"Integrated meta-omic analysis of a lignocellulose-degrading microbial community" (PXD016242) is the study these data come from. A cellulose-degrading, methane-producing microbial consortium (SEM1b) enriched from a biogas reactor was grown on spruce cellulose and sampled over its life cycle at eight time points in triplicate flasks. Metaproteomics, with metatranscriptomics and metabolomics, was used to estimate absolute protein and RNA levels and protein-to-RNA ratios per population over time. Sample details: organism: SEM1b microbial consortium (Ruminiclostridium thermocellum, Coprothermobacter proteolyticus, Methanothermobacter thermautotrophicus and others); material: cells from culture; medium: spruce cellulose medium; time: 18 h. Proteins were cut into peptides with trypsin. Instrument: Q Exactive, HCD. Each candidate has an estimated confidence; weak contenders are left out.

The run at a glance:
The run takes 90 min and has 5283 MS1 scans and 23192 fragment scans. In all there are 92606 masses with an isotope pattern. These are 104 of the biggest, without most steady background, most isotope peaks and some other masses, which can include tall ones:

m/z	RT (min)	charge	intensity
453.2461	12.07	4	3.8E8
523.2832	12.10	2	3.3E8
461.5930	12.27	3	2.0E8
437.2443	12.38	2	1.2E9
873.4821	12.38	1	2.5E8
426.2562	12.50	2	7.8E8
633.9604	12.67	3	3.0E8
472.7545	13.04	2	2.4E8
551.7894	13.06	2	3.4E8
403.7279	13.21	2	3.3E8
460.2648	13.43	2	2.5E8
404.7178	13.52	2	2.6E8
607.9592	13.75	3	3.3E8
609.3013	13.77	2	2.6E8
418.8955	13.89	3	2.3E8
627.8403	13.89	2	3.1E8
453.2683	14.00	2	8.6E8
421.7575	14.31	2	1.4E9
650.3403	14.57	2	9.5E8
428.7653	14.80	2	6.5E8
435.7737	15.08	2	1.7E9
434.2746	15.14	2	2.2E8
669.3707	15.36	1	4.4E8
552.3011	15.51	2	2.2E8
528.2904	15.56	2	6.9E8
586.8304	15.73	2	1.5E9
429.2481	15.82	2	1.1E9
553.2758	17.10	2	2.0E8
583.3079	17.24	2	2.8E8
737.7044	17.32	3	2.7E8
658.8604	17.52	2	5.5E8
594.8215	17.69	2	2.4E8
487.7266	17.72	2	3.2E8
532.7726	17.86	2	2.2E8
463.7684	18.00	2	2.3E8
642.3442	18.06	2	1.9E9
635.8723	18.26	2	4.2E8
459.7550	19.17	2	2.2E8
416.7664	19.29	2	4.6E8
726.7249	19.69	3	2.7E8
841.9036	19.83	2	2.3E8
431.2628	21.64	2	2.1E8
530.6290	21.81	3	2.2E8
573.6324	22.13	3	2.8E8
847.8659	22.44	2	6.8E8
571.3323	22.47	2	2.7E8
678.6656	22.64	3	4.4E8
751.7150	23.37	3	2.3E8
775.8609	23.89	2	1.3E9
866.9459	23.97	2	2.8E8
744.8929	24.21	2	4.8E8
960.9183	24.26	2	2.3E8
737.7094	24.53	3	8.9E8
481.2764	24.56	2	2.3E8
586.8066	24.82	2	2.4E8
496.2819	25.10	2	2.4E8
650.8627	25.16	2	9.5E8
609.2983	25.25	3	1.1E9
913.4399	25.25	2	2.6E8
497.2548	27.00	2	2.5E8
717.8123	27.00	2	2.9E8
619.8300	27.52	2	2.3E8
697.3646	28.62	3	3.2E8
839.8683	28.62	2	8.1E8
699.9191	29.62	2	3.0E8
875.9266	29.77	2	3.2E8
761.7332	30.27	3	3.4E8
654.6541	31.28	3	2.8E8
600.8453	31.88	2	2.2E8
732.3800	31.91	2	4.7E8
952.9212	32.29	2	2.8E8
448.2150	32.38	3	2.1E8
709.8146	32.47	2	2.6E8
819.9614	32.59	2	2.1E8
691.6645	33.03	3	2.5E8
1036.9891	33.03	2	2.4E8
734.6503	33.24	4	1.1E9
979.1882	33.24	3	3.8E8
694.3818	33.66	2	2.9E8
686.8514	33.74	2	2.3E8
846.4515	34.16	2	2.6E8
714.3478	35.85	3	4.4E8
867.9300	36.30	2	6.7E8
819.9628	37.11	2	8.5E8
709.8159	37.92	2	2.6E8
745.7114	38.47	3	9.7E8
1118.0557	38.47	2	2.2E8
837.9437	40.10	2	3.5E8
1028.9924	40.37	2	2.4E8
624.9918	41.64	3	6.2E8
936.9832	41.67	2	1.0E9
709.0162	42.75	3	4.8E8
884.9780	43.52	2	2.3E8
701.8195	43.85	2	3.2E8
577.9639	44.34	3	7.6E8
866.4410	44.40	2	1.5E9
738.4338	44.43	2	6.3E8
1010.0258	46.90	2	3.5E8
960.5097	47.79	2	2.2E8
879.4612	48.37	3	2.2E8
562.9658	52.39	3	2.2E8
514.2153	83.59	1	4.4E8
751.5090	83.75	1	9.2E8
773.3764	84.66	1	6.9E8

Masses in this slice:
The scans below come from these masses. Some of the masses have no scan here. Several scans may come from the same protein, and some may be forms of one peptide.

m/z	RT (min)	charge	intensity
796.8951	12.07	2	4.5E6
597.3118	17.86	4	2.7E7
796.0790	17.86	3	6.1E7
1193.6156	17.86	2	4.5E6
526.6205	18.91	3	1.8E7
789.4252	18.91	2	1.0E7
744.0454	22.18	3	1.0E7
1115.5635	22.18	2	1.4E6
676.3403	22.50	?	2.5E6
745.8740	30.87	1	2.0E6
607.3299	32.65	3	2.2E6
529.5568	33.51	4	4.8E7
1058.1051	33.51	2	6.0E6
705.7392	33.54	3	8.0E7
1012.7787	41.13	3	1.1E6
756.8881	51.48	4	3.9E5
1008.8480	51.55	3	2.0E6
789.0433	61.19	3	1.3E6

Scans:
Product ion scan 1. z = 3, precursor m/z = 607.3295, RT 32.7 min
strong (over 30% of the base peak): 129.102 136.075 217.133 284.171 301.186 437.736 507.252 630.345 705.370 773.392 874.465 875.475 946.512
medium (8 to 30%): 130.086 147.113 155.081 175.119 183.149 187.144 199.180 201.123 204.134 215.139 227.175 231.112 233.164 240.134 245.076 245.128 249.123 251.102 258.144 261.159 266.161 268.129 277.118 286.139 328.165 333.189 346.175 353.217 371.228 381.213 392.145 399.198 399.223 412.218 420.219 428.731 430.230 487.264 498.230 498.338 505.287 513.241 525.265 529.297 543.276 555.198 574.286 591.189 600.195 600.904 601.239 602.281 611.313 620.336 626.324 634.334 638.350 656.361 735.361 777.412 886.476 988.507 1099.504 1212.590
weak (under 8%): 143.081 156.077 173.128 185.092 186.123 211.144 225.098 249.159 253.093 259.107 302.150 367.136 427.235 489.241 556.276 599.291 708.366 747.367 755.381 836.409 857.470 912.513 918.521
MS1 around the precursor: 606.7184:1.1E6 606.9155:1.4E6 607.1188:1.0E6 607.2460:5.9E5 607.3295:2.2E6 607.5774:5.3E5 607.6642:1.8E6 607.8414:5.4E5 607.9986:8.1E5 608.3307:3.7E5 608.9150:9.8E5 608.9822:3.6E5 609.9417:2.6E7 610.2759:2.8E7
Interpretation: KGPGFFALGAPFTVEPGK
Posterior probability: 0.99
Could also be: -
Source protein: Glycosyltransferase 36 (Cthe_2989, A3DJQ6, Acetivibrio thermocellus)
Peak assignments: y1-H2O at 129.102, y1-NH3 at 130.086, y1 at 147.113, b2 at 186.123, y2 at 204.134, y3 at 301.186, internal PGF at 302.150, internal PFT-H2O at 328.165, internal PFT at 346.175, y4-H2O at 412.218, y8-H2O 2+ at 428.731, y4 at 430.230, y8 2+ at 437.736, b5 at 487.264, y5 at 529.297, internal PFTVE at 574.286, y6 at 630.345, b6 at 634.334, b7 at 705.370, y7 at 777.412, b9-H2O at 857.470, y8 at 874.465, b9 at 875.475, a10 at 918.521, b10 at 946.512

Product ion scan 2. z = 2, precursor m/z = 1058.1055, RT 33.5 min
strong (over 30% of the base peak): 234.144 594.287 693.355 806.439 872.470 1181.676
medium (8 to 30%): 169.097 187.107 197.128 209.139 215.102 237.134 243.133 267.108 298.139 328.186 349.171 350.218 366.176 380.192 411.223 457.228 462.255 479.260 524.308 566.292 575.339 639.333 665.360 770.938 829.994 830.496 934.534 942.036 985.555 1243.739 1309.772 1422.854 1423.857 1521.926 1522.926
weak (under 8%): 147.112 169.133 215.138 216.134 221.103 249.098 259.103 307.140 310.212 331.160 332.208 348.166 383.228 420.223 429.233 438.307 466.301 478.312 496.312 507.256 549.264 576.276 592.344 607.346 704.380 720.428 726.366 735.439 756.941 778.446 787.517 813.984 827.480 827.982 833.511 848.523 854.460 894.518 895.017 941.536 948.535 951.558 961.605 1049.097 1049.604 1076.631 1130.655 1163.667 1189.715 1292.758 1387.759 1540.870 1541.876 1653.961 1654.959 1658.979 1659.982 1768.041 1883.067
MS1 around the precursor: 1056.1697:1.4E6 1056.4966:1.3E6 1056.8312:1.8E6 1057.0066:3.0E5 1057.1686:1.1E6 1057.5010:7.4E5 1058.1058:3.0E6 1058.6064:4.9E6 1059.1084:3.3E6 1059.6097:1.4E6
Interpretation: DVIEHVIKPVIPAELLDSK
Posterior probability: 0.99
Could also be: -
Source protein: S-adenosylmethionine synthase (metK, A3DHM4, Acetivibrio thermocellus)
Peak assignments: y1 at 147.112, internal PA at 169.097, internal PV-CO at 169.133, a2 at 187.107, internal PV at 197.128, internal HV-CO at 209.139, b2 at 215.102, internal IE-CO at 215.138, y2-H2O at 216.134, y2 at 234.144, internal HV at 237.134, internal IE at 243.133, internal EH-H2O at 249.098, internal EH at 267.108, internal PAE at 298.139, internal PVI at 310.212, b3 at 328.186, y3-H2O at 331.160, internal EHV-H2O at 348.166, y3 at 349.171, internal HVI at 350.218, internal EHV at 366.176, internal IEH at 380.192, internal IPAE at 411.223, a4 at 429.233, internal VIKP at 438.307, b4 at 457.228, y4 at 462.255, internal HVIK at 478.312, internal VIEH at 479.260, internal PAELL at 524.308, a5 at 566.292, y5 at 575.339, b5-H2O at 576.276, b5 at 594.287, internal PVIPAE at 607.346, internal PAELLD at 639.333, a6 at 665.360, b6 at 693.355, y6 at 704.380, b14 2+ at 770.938, a7 at 778.446, b7 at 806.439, b15 2+ at 827.480, b15 2+ isotope at 827.982, y15 2+ at 829.994, y15 2+ isotope at 830.496, y8-H2O at 854.460, y8 at 872.470, y16 2+ at 894.518, y16 2+ isotope at 895.017, b8 at 934.534, b17 2+ at 941.536, b17 2+ isotope at 942.036, y9 at 985.555, prec-H2O 2+ at 1049.097, b10 at 1130.655, y11-H2O at 1163.667, y11 at 1181.676, b11 at 1243.739, y12 at 1309.772, y13 at 1422.854, y13 isotope at 1423.857, y14 at 1521.926, y14 isotope at 1522.926, b14 at 1540.870, b14 isotope at 1541.876, b15 at 1653.961, b15 isotope at 1654.959, y15 at 1658.979, y15 isotope at 1659.982

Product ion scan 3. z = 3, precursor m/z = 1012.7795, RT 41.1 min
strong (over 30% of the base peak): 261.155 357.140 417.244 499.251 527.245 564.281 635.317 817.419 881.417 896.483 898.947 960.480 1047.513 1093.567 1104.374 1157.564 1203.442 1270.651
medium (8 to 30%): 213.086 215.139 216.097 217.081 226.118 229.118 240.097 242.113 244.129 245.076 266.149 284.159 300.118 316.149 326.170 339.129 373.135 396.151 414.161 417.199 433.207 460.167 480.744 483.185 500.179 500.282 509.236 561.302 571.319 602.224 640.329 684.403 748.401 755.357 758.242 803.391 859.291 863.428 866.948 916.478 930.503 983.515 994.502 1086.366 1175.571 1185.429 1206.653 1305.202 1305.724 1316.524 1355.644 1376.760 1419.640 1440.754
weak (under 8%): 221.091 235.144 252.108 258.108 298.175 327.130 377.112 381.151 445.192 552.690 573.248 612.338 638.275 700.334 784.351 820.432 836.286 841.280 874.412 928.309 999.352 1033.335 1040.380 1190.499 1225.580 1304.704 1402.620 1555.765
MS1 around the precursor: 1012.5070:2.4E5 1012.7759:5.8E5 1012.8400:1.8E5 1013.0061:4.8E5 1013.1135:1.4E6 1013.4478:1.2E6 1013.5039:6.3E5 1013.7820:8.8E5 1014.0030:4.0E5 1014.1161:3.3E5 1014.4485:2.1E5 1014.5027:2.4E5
Interpretation: YGFDC[+57.0215]DTC[+71.0371]AVLTSIDEQSPDIAM[+15.9949]GVNK
Posterior probability: 0.90
Could also be: -
Source protein: S-adenosylmethionine synthase (metK, A3DHM4, Acetivibrio thermocellus)
Peak assignments: b2 at 221.091, y2-NH3 at 244.129, y2 at 261.155, internal SPD at 300.118, internal SID at 316.149, internal PDI at 326.170, internal DEQ at 373.135, internal C[+57.0215]DT at 377.112, internal TSID at 417.199, y4 at 417.244, internal SIDE at 445.192, internal DEQS at 460.167, y9 2+ at 480.744, b4 at 483.185, y5-CH4SO at 500.282, y5 at 564.281, y6-CH4SO at 571.319, y6 at 635.317, y7-CH4SO at 684.403, y7 at 748.401, b6 at 758.242, b7-H2O at 841.280, b7 at 859.291, y8 at 863.428, y9-CH4SO at 896.483, y9 at 960.480, y10-CH4SO at 983.515, b8 at 1033.335, y10 at 1047.513, b9-H2O at 1086.366, b9 at 1104.374, y11-H2O at 1157.564, y11 at 1175.571, b10-H2O at 1185.429, b10 at 1203.442, b11 at 1316.524, y13-CH4SO at 1355.644, y13-NH3 at 1402.620, y13 at 1419.640, y15-CH4SO at 1555.765

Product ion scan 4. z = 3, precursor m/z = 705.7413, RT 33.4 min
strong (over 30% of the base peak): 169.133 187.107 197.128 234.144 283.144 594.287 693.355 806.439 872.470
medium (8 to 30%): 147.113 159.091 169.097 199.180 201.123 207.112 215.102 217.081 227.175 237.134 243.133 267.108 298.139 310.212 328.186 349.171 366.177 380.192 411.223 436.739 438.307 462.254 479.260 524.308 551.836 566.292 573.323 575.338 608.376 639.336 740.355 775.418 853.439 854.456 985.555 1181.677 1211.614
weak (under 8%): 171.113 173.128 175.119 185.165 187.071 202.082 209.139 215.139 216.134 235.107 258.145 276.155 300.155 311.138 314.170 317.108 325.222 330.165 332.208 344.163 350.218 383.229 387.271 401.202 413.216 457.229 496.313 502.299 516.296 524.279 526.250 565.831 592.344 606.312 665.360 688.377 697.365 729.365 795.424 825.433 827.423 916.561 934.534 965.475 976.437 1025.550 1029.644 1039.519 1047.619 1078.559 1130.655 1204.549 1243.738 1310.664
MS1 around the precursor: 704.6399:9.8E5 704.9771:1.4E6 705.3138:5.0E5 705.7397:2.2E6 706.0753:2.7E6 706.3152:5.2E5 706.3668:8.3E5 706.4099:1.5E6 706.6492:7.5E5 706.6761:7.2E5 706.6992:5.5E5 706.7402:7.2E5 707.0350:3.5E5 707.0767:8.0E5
Same neutral mass as scan 2, at another charge and at about the same time. Shared peaks include that scan's y1, y2, y3, y4, y5, y8, y9 and y11.
Interpretation: DVIEHVIKPVIPAELLDSK
Posterior probability: 0.99
Could also be: -
Source protein: S-adenosylmethionine synthase (metK, A3DHM4, Acetivibrio thermocellus)
Peak assignments: y1 at 147.113, internal PA at 169.097, internal PV-CO at 169.133, a2 at 187.107, internal PV at 197.128, internal LL-CO at 199.180, internal HV-CO at 209.139, b2 at 215.102, internal IE-CO at 215.139, y2-H2O at 216.134, internal LL at 227.175, y2 at 234.144, internal HV at 237.134, internal IE at 243.133, internal EH at 267.108, internal PAE at 298.139, internal PVI at 310.212, internal AEL at 314.170, b3 at 328.186, y3 at 349.171, internal HVI at 350.218, internal EHV at 366.177, internal IEH at 380.192, internal IPAE at 411.223, y8 2+ at 436.739, internal VIKP at 438.307, b4 at 457.229, y4 at 462.254, internal VIEH at 479.260, b9 2+ at 516.296, internal PAELL at 524.308, b10 2+ at 565.831, a5 at 566.292, y5 at 575.338, b5 at 594.287, internal PAELLD at 639.336, a6 at 665.360, b6 at 693.355, y7 at 775.418, b7 at 806.439, y8-H2O at 854.456, y8 at 872.470, b8 at 934.534, y9 at 985.555, b10 at 1130.655, y11 at 1181.677, b11 at 1243.738
Apparently also in the isolation window: KVPMAPPDEIWITDTTFR (3+), giving y1 at 175.119, b3 at 325.222, y4 at 524.279, y6 at 740.355, y7 at 853.439, b9 at 965.475, y8 at 1039.519, b10 at 1078.559

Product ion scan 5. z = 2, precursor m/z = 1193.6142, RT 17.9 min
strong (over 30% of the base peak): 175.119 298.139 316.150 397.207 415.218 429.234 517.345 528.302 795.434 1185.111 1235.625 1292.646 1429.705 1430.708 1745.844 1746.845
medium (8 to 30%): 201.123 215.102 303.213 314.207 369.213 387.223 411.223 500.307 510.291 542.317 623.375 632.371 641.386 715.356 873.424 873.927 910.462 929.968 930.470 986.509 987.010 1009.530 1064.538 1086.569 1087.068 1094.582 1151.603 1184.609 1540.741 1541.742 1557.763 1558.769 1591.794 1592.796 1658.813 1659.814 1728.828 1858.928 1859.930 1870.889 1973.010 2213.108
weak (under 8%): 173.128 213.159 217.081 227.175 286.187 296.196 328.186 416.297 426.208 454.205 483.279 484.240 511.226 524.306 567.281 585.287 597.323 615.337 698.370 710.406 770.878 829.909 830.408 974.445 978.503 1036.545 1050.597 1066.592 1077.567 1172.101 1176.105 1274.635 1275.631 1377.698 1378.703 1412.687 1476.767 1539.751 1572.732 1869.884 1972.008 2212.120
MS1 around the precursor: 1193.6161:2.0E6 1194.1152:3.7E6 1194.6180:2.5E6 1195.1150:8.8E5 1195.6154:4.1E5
Interpretation: VDTVLISTQHGPEVDYDTIKR
Posterior probability: 0.99
Could also be: -
Source protein: S-adenosylmethionine synthase (metK, A3DHM4, Acetivibrio thermocellus)
Peak assignments: internal TV-CO at 173.128, y1 at 175.119, internal TV at 201.123, internal VL at 213.159, b2 at 215.102, internal DT at 217.081, internal LI at 227.175, y2-NH3 at 286.187, internal TVL-H2O at 296.196, b3-H2O at 298.139, y2 at 303.213, internal TVL at 314.207, b3 at 316.150, a4 at 387.223, b4-H2O at 397.207, b4 at 415.218, y3 at 416.297, internal DTVL at 429.234, internal STQH at 454.205, a5 at 500.307, b5-H2O at 510.291, y4 at 517.345, b5 at 528.302, b6-H2O at 623.375, y5 at 632.371, b6 at 641.386, b7-H2O at 710.406, y12 2+ at 715.356, y13-NH3 2+ at 770.878, y6 at 795.434, y14 2+ at 829.909, y14 2+ isotope at 830.408, y15 2+ at 873.424, y15 2+ isotope at 873.927, y7 at 910.462, y16 2+ at 929.968, y16 2+ isotope at 930.470, y17 2+ at 986.509, y17 2+ isotope at 987.010, y8 at 1009.530, a10 at 1066.592, y19 2+ at 1086.569, b10 at 1094.582, b11 at 1151.603, prec-H2O 2+ at 1184.609, prec-NH3 2+ at 1185.111, y10 at 1235.625, y11-H2O at 1274.635, y11-H2O isotope at 1275.631, y11 at 1292.646, b13 at 1377.698, b13 isotope at 1378.703, y12-NH3 at 1412.687, y12 at 1429.705, y12 isotope at 1430.708, b14 at 1476.767, y13-H2O at 1539.751, y13-NH3 at 1540.741, y13-NH3 isotope at 1541.742, y13 at 1557.763, y13 isotope at 1558.769, b15 at 1591.794, b15 isotope at 1592.796, y14 at 1658.813, y14 isotope at 1659.814, y15-NH3 at 1728.828, y15 at 1745.844, y15 isotope at 1746.845, y16 at 1858.928, y16 isotope at 1859.930, b17 at 1869.884, b17 isotope at 1870.889, y17 at 1972.008, y17 isotope at 1973.010, b20 at 2212.120, b20 isotope at 2213.108

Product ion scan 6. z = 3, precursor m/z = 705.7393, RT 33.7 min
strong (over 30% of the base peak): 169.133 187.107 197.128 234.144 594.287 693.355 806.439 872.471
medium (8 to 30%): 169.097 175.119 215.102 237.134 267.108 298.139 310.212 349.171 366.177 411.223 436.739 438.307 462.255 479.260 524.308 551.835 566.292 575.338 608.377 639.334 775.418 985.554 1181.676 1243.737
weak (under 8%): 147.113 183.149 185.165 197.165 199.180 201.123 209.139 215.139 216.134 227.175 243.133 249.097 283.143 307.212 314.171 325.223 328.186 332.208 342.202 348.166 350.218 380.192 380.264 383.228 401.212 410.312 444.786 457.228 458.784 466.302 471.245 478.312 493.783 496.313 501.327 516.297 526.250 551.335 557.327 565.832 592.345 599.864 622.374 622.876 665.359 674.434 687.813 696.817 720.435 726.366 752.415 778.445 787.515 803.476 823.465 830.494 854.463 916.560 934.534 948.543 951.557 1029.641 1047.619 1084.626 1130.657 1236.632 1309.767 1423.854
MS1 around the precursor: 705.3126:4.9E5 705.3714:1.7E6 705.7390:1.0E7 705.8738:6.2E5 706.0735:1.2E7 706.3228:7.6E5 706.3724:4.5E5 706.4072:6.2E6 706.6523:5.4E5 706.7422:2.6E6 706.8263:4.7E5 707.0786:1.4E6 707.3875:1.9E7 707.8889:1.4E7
Same neutral mass as scan 2, in a different charge state and at about the same time. Shared peaks include scan 2's y2, y3, y4, y5, y8, y9, y11 and y12.
Interpretation: DVIEHVIKPVIPAELLDSK
Posterior probability: 0.99
Could also be: -
Source protein: S-adenosylmethionine synthase (metK, A3DHM4, Acetivibrio thermocellus)
Peak assignments: y1 at 147.113, internal PA at 169.097, internal PV-CO at 169.133, a2 at 187.107, internal PV at 197.128, internal LL-CO at 199.180, internal HV-CO at 209.139, b2 at 215.102, internal IE-CO at 215.139, y2-H2O at 216.134, internal LL at 227.175, y2 at 234.144, internal HV at 237.134, internal IE at 243.133, internal EH-H2O at 249.097, internal EH at 267.108, internal PAE at 298.139, internal PVI at 310.212, internal AEL at 314.171, internal KPV at 325.223, b3 at 328.186, internal VIE at 342.202, internal EHV-H2O at 348.166, y3 at 349.171, internal HVI at 350.218, internal EHV at 366.177, internal IEH at 380.192, internal IPAE at 411.223, y8 2+ at 436.739, internal VIKP at 438.307, b4 at 457.228, y4 at 462.255, internal ELLD at 471.245, internal HVIK at 478.312, internal VIEH at 479.260, b9 2+ at 516.297, internal PAELL at 524.308, y5-H2O at 557.327, b10 2+ at 565.832, a5 at 566.292, y5 at 575.338, b5 at 594.287, b11 2+ at 622.374, b11 2+ isotope at 622.876, internal PAELLD at 639.334, a6 at 665.359, b6 at 693.355, y7 at 775.418, a7 at 778.445, b7 at 806.439, y8-H2O at 854.463, y8 at 872.471, b8 at 934.534, y9 at 985.554, y10 at 1084.626, b10 at 1130.657, y11 at 1181.676, b11 at 1243.737, y12 at 1309.767

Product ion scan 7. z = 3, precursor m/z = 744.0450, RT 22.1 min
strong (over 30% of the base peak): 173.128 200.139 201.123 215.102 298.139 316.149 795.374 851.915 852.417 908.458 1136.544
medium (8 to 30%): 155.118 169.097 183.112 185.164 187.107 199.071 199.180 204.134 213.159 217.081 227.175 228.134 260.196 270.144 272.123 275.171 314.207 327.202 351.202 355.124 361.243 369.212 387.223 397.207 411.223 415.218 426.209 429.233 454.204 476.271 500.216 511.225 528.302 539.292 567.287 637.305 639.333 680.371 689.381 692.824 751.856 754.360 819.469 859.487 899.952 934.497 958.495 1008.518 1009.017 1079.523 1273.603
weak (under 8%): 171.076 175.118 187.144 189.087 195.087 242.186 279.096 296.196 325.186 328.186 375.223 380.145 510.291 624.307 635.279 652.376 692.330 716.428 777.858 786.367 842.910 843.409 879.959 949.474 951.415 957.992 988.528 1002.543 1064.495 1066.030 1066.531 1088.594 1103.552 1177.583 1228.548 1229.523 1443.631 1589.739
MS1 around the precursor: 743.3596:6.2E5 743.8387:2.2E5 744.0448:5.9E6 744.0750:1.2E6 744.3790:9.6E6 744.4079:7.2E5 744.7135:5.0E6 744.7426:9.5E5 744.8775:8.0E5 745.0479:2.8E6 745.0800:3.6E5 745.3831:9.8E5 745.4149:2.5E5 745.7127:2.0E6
Relative to scan 5, this peptide measures about 156.10 Da lighter. The peaks in common include scan 5's b2, b3, b4 and b5. Shifted by that mass: that scan's y3 to 260.196 (y2 here), y4 to 361.243 (y3 here), y5 to 476.271 (y4 here), y6 to 639.333 (y5 here), y7 to 754.360 (y6 here).
Interpretation: VDTVLISTQHGPEVDYDTIK
Posterior probability: 0.99
Could also be: -
Source protein: S-adenosylmethionine synthase (metK, A3DHM4, Acetivibrio thermocellus)
Peak assignments: internal ST-H2O at 171.076, internal TV-CO at 173.128, internal TV-H2O at 183.112, internal VL-CO at 185.164, a2 at 187.107, internal ST at 189.087, internal HG at 195.087, internal DT-H2O at 199.071, internal LI-CO at 199.180, internal TV at 201.123, internal VL at 213.159, b2 at 215.102, internal DT at 217.081, internal LI at 227.175, y2-H2O at 242.186, y2 at 260.196, internal DY at 279.096, internal TVL-H2O at 296.196, b3-H2O at 298.139, internal TVL at 314.207, b3 at 316.149, y3 at 361.243, internal YDT at 380.145, a4 at 387.223, b4-H2O at 397.207, b4 at 415.218, internal DTVL at 429.233, internal STQH at 454.204, y4 at 476.271, b5-H2O at 510.291, b5 at 528.302, y11 2+ at 637.305, y5 at 639.333, y12-H2O 2+ at 692.330, y12-NH3 2+ at 692.824, y13 2+ at 751.856, y6 at 754.360, y14-H2O 2+ at 786.367, y14 2+ at 795.374, y15-H2O 2+ at 842.910, y15-NH3 2+ at 843.409, y15 2+ at 851.915, y15 2+ isotope at 852.417, y16-NH3 2+ at 899.952, y16 2+ at 908.458, y17-NH3 2+ at 949.474, y17 2+ at 957.992, y17 2+ isotope at 958.495, y18 2+ at 1008.518, y18 2+ isotope at 1009.017, y19 2+ at 1066.030, y19 2+ isotope at 1066.531, y9 at 1079.523, y10 at 1136.544, y11 at 1273.603, y14 at 1589.739

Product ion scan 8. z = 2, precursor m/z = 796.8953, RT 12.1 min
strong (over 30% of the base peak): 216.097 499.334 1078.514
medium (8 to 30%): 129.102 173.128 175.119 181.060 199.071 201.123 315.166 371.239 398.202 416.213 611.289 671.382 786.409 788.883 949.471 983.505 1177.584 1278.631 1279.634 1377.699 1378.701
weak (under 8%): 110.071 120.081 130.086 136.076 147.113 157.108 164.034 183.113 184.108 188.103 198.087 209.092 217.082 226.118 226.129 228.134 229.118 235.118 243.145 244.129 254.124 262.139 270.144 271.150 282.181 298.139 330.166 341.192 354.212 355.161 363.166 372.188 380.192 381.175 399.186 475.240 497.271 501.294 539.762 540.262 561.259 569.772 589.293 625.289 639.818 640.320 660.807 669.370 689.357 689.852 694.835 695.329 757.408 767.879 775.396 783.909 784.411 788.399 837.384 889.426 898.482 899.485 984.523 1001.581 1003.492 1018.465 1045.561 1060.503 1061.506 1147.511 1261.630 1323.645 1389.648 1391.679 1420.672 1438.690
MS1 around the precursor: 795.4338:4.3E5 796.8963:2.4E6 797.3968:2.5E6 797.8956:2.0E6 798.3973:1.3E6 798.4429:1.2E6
Interpretation: SQVTVEYDGDKPVR
Posterior probability: 0.90
Could also be: -
Source protein: S-adenosylmethionine synthase (metK, A3DHM4, Acetivibrio thermocellus)
Peak assignments: imm. Y at 136.076, y1-H2O at 157.108, internal VT-CO at 173.128, y1 at 175.119, internal VT-H2O at 183.113, a2 at 188.103, b2-H2O at 198.087, b2-NH3 at 199.071, internal VT at 201.123, b2 at 216.097, internal QV at 228.134, internal VE at 229.118, internal DK at 244.129, b3-NH3 at 298.139, b3 at 315.166, internal TVE at 330.166, y3-NH3 at 354.212, y3 at 371.239, b4-H2O at 398.202, b4-NH3 at 399.186, b4 at 416.213, y8 2+ at 475.240, b5-H2O at 497.271, y4 at 499.334, y9 2+ at 539.762, y9 2+ isotope at 540.262, y10 2+ at 589.293, y11 2+ at 639.818, y11 2+ isotope at 640.320, y6 at 671.382, y12 2+ at 689.357, y7 at 786.409, y8 at 949.471, y9-H2O at 1060.503, y9-H2O isotope at 1061.506, y9 at 1078.514, y10 at 1177.584, y11 at 1278.631, y11 isotope at 1279.634, y12 at 1377.699, y12 isotope at 1378.701

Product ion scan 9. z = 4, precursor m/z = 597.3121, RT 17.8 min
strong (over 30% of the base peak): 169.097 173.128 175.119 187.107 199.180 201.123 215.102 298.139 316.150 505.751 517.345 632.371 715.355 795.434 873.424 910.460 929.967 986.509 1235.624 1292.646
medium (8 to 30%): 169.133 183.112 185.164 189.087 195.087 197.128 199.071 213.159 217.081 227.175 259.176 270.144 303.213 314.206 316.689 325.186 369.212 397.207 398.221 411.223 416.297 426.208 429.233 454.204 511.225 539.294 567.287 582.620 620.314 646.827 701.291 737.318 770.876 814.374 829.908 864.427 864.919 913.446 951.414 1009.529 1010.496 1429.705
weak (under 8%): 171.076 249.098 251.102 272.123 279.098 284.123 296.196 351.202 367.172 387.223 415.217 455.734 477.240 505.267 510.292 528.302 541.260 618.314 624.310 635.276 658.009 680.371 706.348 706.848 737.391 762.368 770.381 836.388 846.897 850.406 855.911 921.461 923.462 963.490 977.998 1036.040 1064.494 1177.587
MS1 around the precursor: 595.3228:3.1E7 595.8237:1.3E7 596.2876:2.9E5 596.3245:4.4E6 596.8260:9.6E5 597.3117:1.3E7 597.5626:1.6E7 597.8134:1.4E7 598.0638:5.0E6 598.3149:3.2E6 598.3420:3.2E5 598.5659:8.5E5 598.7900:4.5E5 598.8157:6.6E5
The same neutral mass as scan 5, at another charge and at about the same time. Recurring here: scan 5's y10, y11, y12, y12 2+, y14 2+, y15 2+, y16 2+ and y17 2+.
Interpretation: VDTVLISTQHGPEVDYDTIKR
Posterior probability: 0.99
Could also be: -
Source protein: S-adenosylmethionine synthase (metK, A3DHM4, Acetivibrio thermocellus)
Peak assignments: internal ST-H2O at 171.076, internal TV-CO at 173.128, y1 at 175.119, internal TV-H2O at 183.112, internal VL-CO at 185.164, a2 at 187.107, internal ST at 189.087, internal HG at 195.087, internal DT-H2O at 199.071, internal LI-CO at 199.180, internal TV at 201.123, internal VL at 213.159, b2 at 215.102, internal DT at 217.081, internal LI at 227.175, internal DY-CO at 251.102, y4 2+ at 259.176, internal DY at 279.098, internal GPE at 284.123, internal TVL-H2O at 296.196, b3-H2O at 298.139, y2 at 303.213, internal TVL at 314.206, b3 at 316.150, y5 2+ at 316.689, internal TQH at 367.172, a4 at 387.223, b4-H2O at 397.207, y6 2+ at 398.221, b4 at 415.217, y3 at 416.297, internal DTVL at 429.233, internal STQH at 454.204, y7 2+ at 455.734, y12 3+ at 477.240, y8 2+ at 505.267, b5-H2O at 510.292, y4 at 517.345, b5 at 528.302, y15 3+ at 582.620, y10 2+ at 618.314, y16 3+ at 620.314, y5 at 632.371, y11 2+ at 646.827, y17 3+ at 658.009, y12-H2O 2+ at 706.348, y12-NH3 2+ at 706.848, y12 2+ at 715.355, y13-H2O 2+ at 770.381, y13-NH3 2+ at 770.876, y6 at 795.434, y14 2+ at 829.908, y15-H2O 2+ at 864.427, y15-NH3 2+ at 864.919, y15 2+ at 873.424, y7 at 910.460, y16-NH3 2+ at 921.461, y16 2+ at 929.967, y17-NH3 2+ at 977.998, y17 2+ at 986.509, y8 at 1009.529, y18 2+ at 1036.040, y10 at 1235.624, y11 at 1292.646, y12 at 1429.705

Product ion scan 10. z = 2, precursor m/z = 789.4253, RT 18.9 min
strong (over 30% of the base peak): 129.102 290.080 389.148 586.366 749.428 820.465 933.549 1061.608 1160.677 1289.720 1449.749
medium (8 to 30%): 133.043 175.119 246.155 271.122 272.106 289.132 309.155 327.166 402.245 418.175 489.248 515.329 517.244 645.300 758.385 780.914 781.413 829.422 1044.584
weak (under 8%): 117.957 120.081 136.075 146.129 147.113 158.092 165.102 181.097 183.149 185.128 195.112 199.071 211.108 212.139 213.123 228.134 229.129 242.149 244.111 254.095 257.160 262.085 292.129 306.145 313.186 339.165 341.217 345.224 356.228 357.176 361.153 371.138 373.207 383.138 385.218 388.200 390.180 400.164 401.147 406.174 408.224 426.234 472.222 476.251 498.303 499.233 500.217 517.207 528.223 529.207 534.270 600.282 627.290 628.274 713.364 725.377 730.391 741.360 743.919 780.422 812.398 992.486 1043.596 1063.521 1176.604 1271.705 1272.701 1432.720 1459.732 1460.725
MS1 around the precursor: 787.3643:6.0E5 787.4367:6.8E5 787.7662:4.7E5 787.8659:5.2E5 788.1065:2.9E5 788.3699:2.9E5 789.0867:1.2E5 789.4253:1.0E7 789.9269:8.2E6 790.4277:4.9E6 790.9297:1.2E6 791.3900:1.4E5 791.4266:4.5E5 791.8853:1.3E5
Interpretation: KC[+57.0215]EVQLAYAIGVAR
Posterior probability: 0.99
Could also be: -
Source protein: S-adenosylmethionine synthase (metK, A3DHM4, Acetivibrio thermocellus)
Peak assignments: imm. C(cam) at 133.043, imm. Y at 136.075, y1-NH3 at 158.092, y1 at 175.119, internal LA at 185.128, internal VQ at 228.134, y2-NH3 at 229.129, internal QL at 242.149, y2 at 246.155, internal C[+57.0215]E-CO at 262.085, b2-H2O at 271.122, b2-NH3 at 272.106, b2 at 289.132, internal C[+57.0215]E at 290.080, internal AYA at 306.145, internal QLA at 313.186, internal EVQ-H2O at 339.165, internal VQL at 341.217, y3 at 345.224, internal EVQ at 357.176, internal C[+57.0215]EV-H2O at 371.138, y4-NH3 at 385.218, internal C[+57.0215]EV at 389.148, a3 at 390.180, b3-H2O at 400.164, b3-NH3 at 401.147, y4 at 402.245, b3 at 418.175, internal QLAY at 476.251, a4 at 489.248, y5-NH3 at 498.303, b4-H2O at 499.233, b4-NH3 at 500.217, y5 at 515.329, internal C[+57.0215]EVQ at 517.207, b4 at 517.244, y6 at 586.366, b5-H2O at 627.290, b5-NH3 at 628.274, b5 at 645.300, y13 2+ at 725.377, a6 at 730.391, b6-NH3 at 741.360, y7 at 749.428, b6 at 758.385, prec-H2O 2+ at 780.422, prec-NH3 2+ at 780.914, prec-NH3 2+ isotope at 781.413, b7-NH3 at 812.398, y8 at 820.465, b7 at 829.422, y9 at 933.549, b8 at 992.486, y10-NH3 at 1044.584, y10 at 1061.608, b9 at 1063.521, y11 at 1160.677, b10 at 1176.604, y12-H2O at 1271.705, y12-NH3 at 1272.701, y12 at 1289.720, y13-NH3 at 1432.720, y13 at 1449.749

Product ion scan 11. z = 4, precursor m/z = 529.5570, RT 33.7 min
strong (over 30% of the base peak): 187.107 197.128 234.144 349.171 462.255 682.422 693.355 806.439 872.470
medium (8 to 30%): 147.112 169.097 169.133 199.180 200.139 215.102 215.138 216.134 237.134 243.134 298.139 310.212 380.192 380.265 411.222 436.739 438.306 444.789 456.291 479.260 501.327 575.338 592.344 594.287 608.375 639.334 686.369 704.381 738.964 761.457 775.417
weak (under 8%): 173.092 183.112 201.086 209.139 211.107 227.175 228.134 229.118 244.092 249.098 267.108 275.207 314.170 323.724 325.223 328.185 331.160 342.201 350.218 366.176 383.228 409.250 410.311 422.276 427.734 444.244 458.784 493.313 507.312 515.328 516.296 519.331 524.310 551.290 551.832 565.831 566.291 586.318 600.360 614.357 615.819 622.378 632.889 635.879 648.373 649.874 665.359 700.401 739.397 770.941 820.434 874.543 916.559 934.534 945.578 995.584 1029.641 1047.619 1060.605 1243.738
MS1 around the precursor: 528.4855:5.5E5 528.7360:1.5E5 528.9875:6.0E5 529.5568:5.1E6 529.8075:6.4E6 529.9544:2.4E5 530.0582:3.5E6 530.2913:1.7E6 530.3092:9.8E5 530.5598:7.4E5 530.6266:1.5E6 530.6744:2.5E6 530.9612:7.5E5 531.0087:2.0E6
Same neutral mass as scan 2, in a different charge state and at about the same time. Recurring here: that scan's b14 2+, y1, y2, y3, y4, y5, y6 and y8.
Interpretation: DVIEHVIKPVIPAELLDSK
Posterior probability: 0.99
Could also be: -
Source protein: S-adenosylmethionine synthase (metK, A3DHM4, Acetivibrio thermocellus)
Peak assignments: y1 at 147.112, internal PA at 169.097, internal PV-CO at 169.133, internal AE-CO at 173.092, a2 at 187.107, internal PV at 197.128, internal LL-CO at 199.180, internal AE at 201.086, internal HV-CO at 209.139, b2 at 215.102, internal IE-CO at 215.138, y2-H2O at 216.134, internal LL at 227.175, internal LD at 229.118, y2 at 234.144, internal HV at 237.134, internal IE at 243.134, internal EH-H2O at 249.098, internal EH at 267.108, internal PAE at 298.139, internal PVI at 310.212, internal AEL at 314.170, internal KPV at 325.223, b3 at 328.185, y3-H2O at 331.160, internal VIE at 342.201, y3 at 349.171, internal HVI at 350.218, internal EHV at 366.176, internal IEH at 380.192, internal IPAE at 411.222, y8-H2O 2+ at 427.734, y8 2+ at 436.739, internal VIKP at 438.306, y4-H2O at 444.244, y4 at 462.255, internal VIEH at 479.260, b9 2+ at 516.296, internal PAELL at 524.310, b10 2+ at 565.831, a5 at 566.291, y5 at 575.338, b5 at 594.287, b11 2+ at 622.378, internal PAELLD at 639.334, a6 at 665.359, y6-H2O at 686.369, b6 at 693.355, y6 at 704.381, y14 2+ at 761.457, b14 2+ at 770.941, y7 at 775.417, b7 at 806.439, y8 at 872.470, b8 at 934.534, b11 at 1243.738

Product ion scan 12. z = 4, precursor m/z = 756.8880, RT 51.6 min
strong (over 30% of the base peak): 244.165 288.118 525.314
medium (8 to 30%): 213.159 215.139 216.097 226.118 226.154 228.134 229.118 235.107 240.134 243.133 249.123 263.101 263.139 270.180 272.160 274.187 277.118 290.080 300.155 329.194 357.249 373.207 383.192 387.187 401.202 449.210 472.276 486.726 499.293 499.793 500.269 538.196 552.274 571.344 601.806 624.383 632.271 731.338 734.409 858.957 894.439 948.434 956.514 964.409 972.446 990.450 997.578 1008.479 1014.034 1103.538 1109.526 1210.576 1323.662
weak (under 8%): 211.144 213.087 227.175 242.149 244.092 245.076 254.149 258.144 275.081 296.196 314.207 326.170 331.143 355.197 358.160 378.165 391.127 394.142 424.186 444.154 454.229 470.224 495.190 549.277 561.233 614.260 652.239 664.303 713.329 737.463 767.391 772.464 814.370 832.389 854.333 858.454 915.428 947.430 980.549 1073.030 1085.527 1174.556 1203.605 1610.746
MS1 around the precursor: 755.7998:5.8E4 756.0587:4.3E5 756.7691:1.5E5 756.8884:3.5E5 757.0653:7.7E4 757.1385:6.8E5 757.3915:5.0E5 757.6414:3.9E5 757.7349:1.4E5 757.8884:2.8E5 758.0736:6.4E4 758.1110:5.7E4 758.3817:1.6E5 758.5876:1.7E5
Interpretation: VAC[+57.0215]ETAVTTGLVLVTGEITTNC[+57.0215]YVDIPK
Posterior probability: 0.99
Could also be: -
Source protein: S-adenosylmethionine synthase (metK, A3DHM4, Acetivibrio thermocellus)
Peak assignments: y2-H2O at 226.154, internal VTG-H2O at 240.134, y2 at 244.165, internal TAV-H2O at 254.149, internal VTG at 258.144, internal GLV at 270.180, internal TAV at 272.160, internal TGE at 288.118, internal LVT-H2O at 296.196, internal GEI at 300.155, internal LVT at 314.207, internal DIP at 326.170, b3 at 331.143, y3 at 357.249, internal TAVT at 373.207, internal YVD at 378.165, internal VTGE at 387.187, internal C[+57.0215]ET at 391.127, internal ETAV at 401.202, y4 at 472.276, internal C[+57.0215]YVD at 538.196, b5 at 561.233, y5 at 571.344, b6-H2O at 614.260, b6 at 632.271, b7-H2O at 713.329, b7 at 731.338, y6 at 734.409, b8-H2O at 814.370, b8 at 832.389, y7 at 894.439, b9-H2O at 915.428, b10-H2O at 972.446, b10 at 990.450, y8 at 1008.479, b11-H2O at 1085.527, b11 at 1103.538, y9 at 1109.526, y10 at 1210.576, y11 at 1323.662

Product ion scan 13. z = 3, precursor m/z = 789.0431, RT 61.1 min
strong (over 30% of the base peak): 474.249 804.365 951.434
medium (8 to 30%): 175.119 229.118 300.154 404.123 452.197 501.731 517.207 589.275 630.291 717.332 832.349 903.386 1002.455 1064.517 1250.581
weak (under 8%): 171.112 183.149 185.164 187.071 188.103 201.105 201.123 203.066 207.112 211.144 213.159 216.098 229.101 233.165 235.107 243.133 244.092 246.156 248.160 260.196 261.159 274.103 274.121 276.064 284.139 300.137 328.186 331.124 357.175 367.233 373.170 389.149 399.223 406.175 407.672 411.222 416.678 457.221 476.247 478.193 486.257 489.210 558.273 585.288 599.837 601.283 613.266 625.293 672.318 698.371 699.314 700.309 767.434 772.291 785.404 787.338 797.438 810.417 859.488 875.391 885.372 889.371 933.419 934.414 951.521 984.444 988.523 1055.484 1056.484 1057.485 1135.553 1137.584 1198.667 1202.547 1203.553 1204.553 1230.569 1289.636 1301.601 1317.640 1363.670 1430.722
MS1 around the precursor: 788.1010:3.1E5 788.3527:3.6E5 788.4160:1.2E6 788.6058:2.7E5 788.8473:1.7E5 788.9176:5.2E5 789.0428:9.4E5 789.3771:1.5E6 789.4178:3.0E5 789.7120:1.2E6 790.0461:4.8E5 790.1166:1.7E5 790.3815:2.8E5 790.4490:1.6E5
Interpretation: IC[+57.0215]DQISDAVLDAIFSQDPMAR
Posterior probability: 0.99
Could also be: -
Source protein: S-adenosylmethionine synthase (metK, A3DHM4, Acetivibrio thermocellus)
Peak assignments: internal AV at 171.112, y1 at 175.119, internal VL-CO at 185.164, internal DA at 187.071, internal SQ-CO at 188.103, internal PM-CO at 201.105, internal IS at 201.123, internal SD at 203.066, internal FS-CO at 207.112, internal VL at 213.159, internal SQ at 216.098, internal PM at 229.101, internal LD at 229.118, internal IF-CO at 233.165, internal FS at 235.107, internal DQ at 244.092, y2 at 246.156, internal IF at 261.159, internal SDA at 274.103, b2 at 274.121, internal C[+57.0215]D at 276.064, internal PMA at 300.137, internal LDA at 300.154, internal VLD at 328.186, internal SQD at 331.124, internal DQI at 357.175, internal SDAV at 373.170, b3 at 389.149, internal DAVL at 399.223, internal C[+57.0215]DQ at 404.123, y4-NH3 at 457.221, y4 at 474.249, internal IFSQ at 476.247, internal FSQD at 478.193, a4 at 489.210, b4 at 517.207, y5 at 589.275, b5-NH3 at 613.266, b5 at 630.291, b6-H2O at 699.314, y7-NH3 at 787.338, y7 at 804.365, b7 at 832.349, a8 at 875.391, b8-H2O at 885.372, b8 at 903.386, y8-H2O at 933.419, y8-NH3 at 934.414, y8 at 951.434, b9-H2O at 984.444, b9 at 1002.455, y9 at 1064.517, y10 at 1135.553, b11 at 1230.569, y11 at 1250.581, b12 at 1301.601, y12 at 1363.670

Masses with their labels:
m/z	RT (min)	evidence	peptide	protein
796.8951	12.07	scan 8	SQVTVEYDGDKPVR	metK
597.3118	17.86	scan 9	VDTVLISTQHGPEVDYDTIKR	metK
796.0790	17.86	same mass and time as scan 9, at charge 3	VDTVLISTQHGPEVDYDTIKR	metK
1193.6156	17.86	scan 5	VDTVLISTQHGPEVDYDTIKR	metK
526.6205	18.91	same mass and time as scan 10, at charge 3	KC[+57.0215]EVQLAYAIGVAR	metK
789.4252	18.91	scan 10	KC[+57.0215]EVQLAYAIGVAR	metK
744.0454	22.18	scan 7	VDTVLISTQHGPEVDYDTIK	metK
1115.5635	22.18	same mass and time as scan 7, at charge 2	VDTVLISTQHGPEVDYDTIK	metK
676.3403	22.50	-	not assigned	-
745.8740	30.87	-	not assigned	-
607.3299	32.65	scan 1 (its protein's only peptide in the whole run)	KGPGFFALGAPFTVEPGK	Glycosyltransferase 36 (A3DJQ6) (rests on one peptide)
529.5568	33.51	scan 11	DVIEHVIKPVIPAELLDSK	metK
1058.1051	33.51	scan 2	DVIEHVIKPVIPAELLDSK	metK
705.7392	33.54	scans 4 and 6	DVIEHVIKPVIPAELLDSK	metK
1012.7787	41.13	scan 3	YGFDC[+57.0215]DTC[+71.0371]AVLTSIDEQSPDIAM[+15.9949]GVNK	metK
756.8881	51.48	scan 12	VAC[+57.0215]ETAVTTGLVLVTGEITTNC[+57.0215]YVDIPK	metK
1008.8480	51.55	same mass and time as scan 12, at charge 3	VAC[+57.0215]ETAVTTGLVLVTGEITTNC[+57.0215]YVDIPK	metK
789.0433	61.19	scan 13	IC[+57.0215]DQISDAVLDAIFSQDPMAR	metK

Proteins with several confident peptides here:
- Scans 2, 3, 4, 5, 6, 7, 8, 9, 10, 11, 12 and 13: 8 peptides of S-adenosylmethionine synthase (metK, A3DHM4, Acetivibrio thermocellus). These scans cover residues 19-67, 83-109, 178-231 and 305-318 of its 397 residues.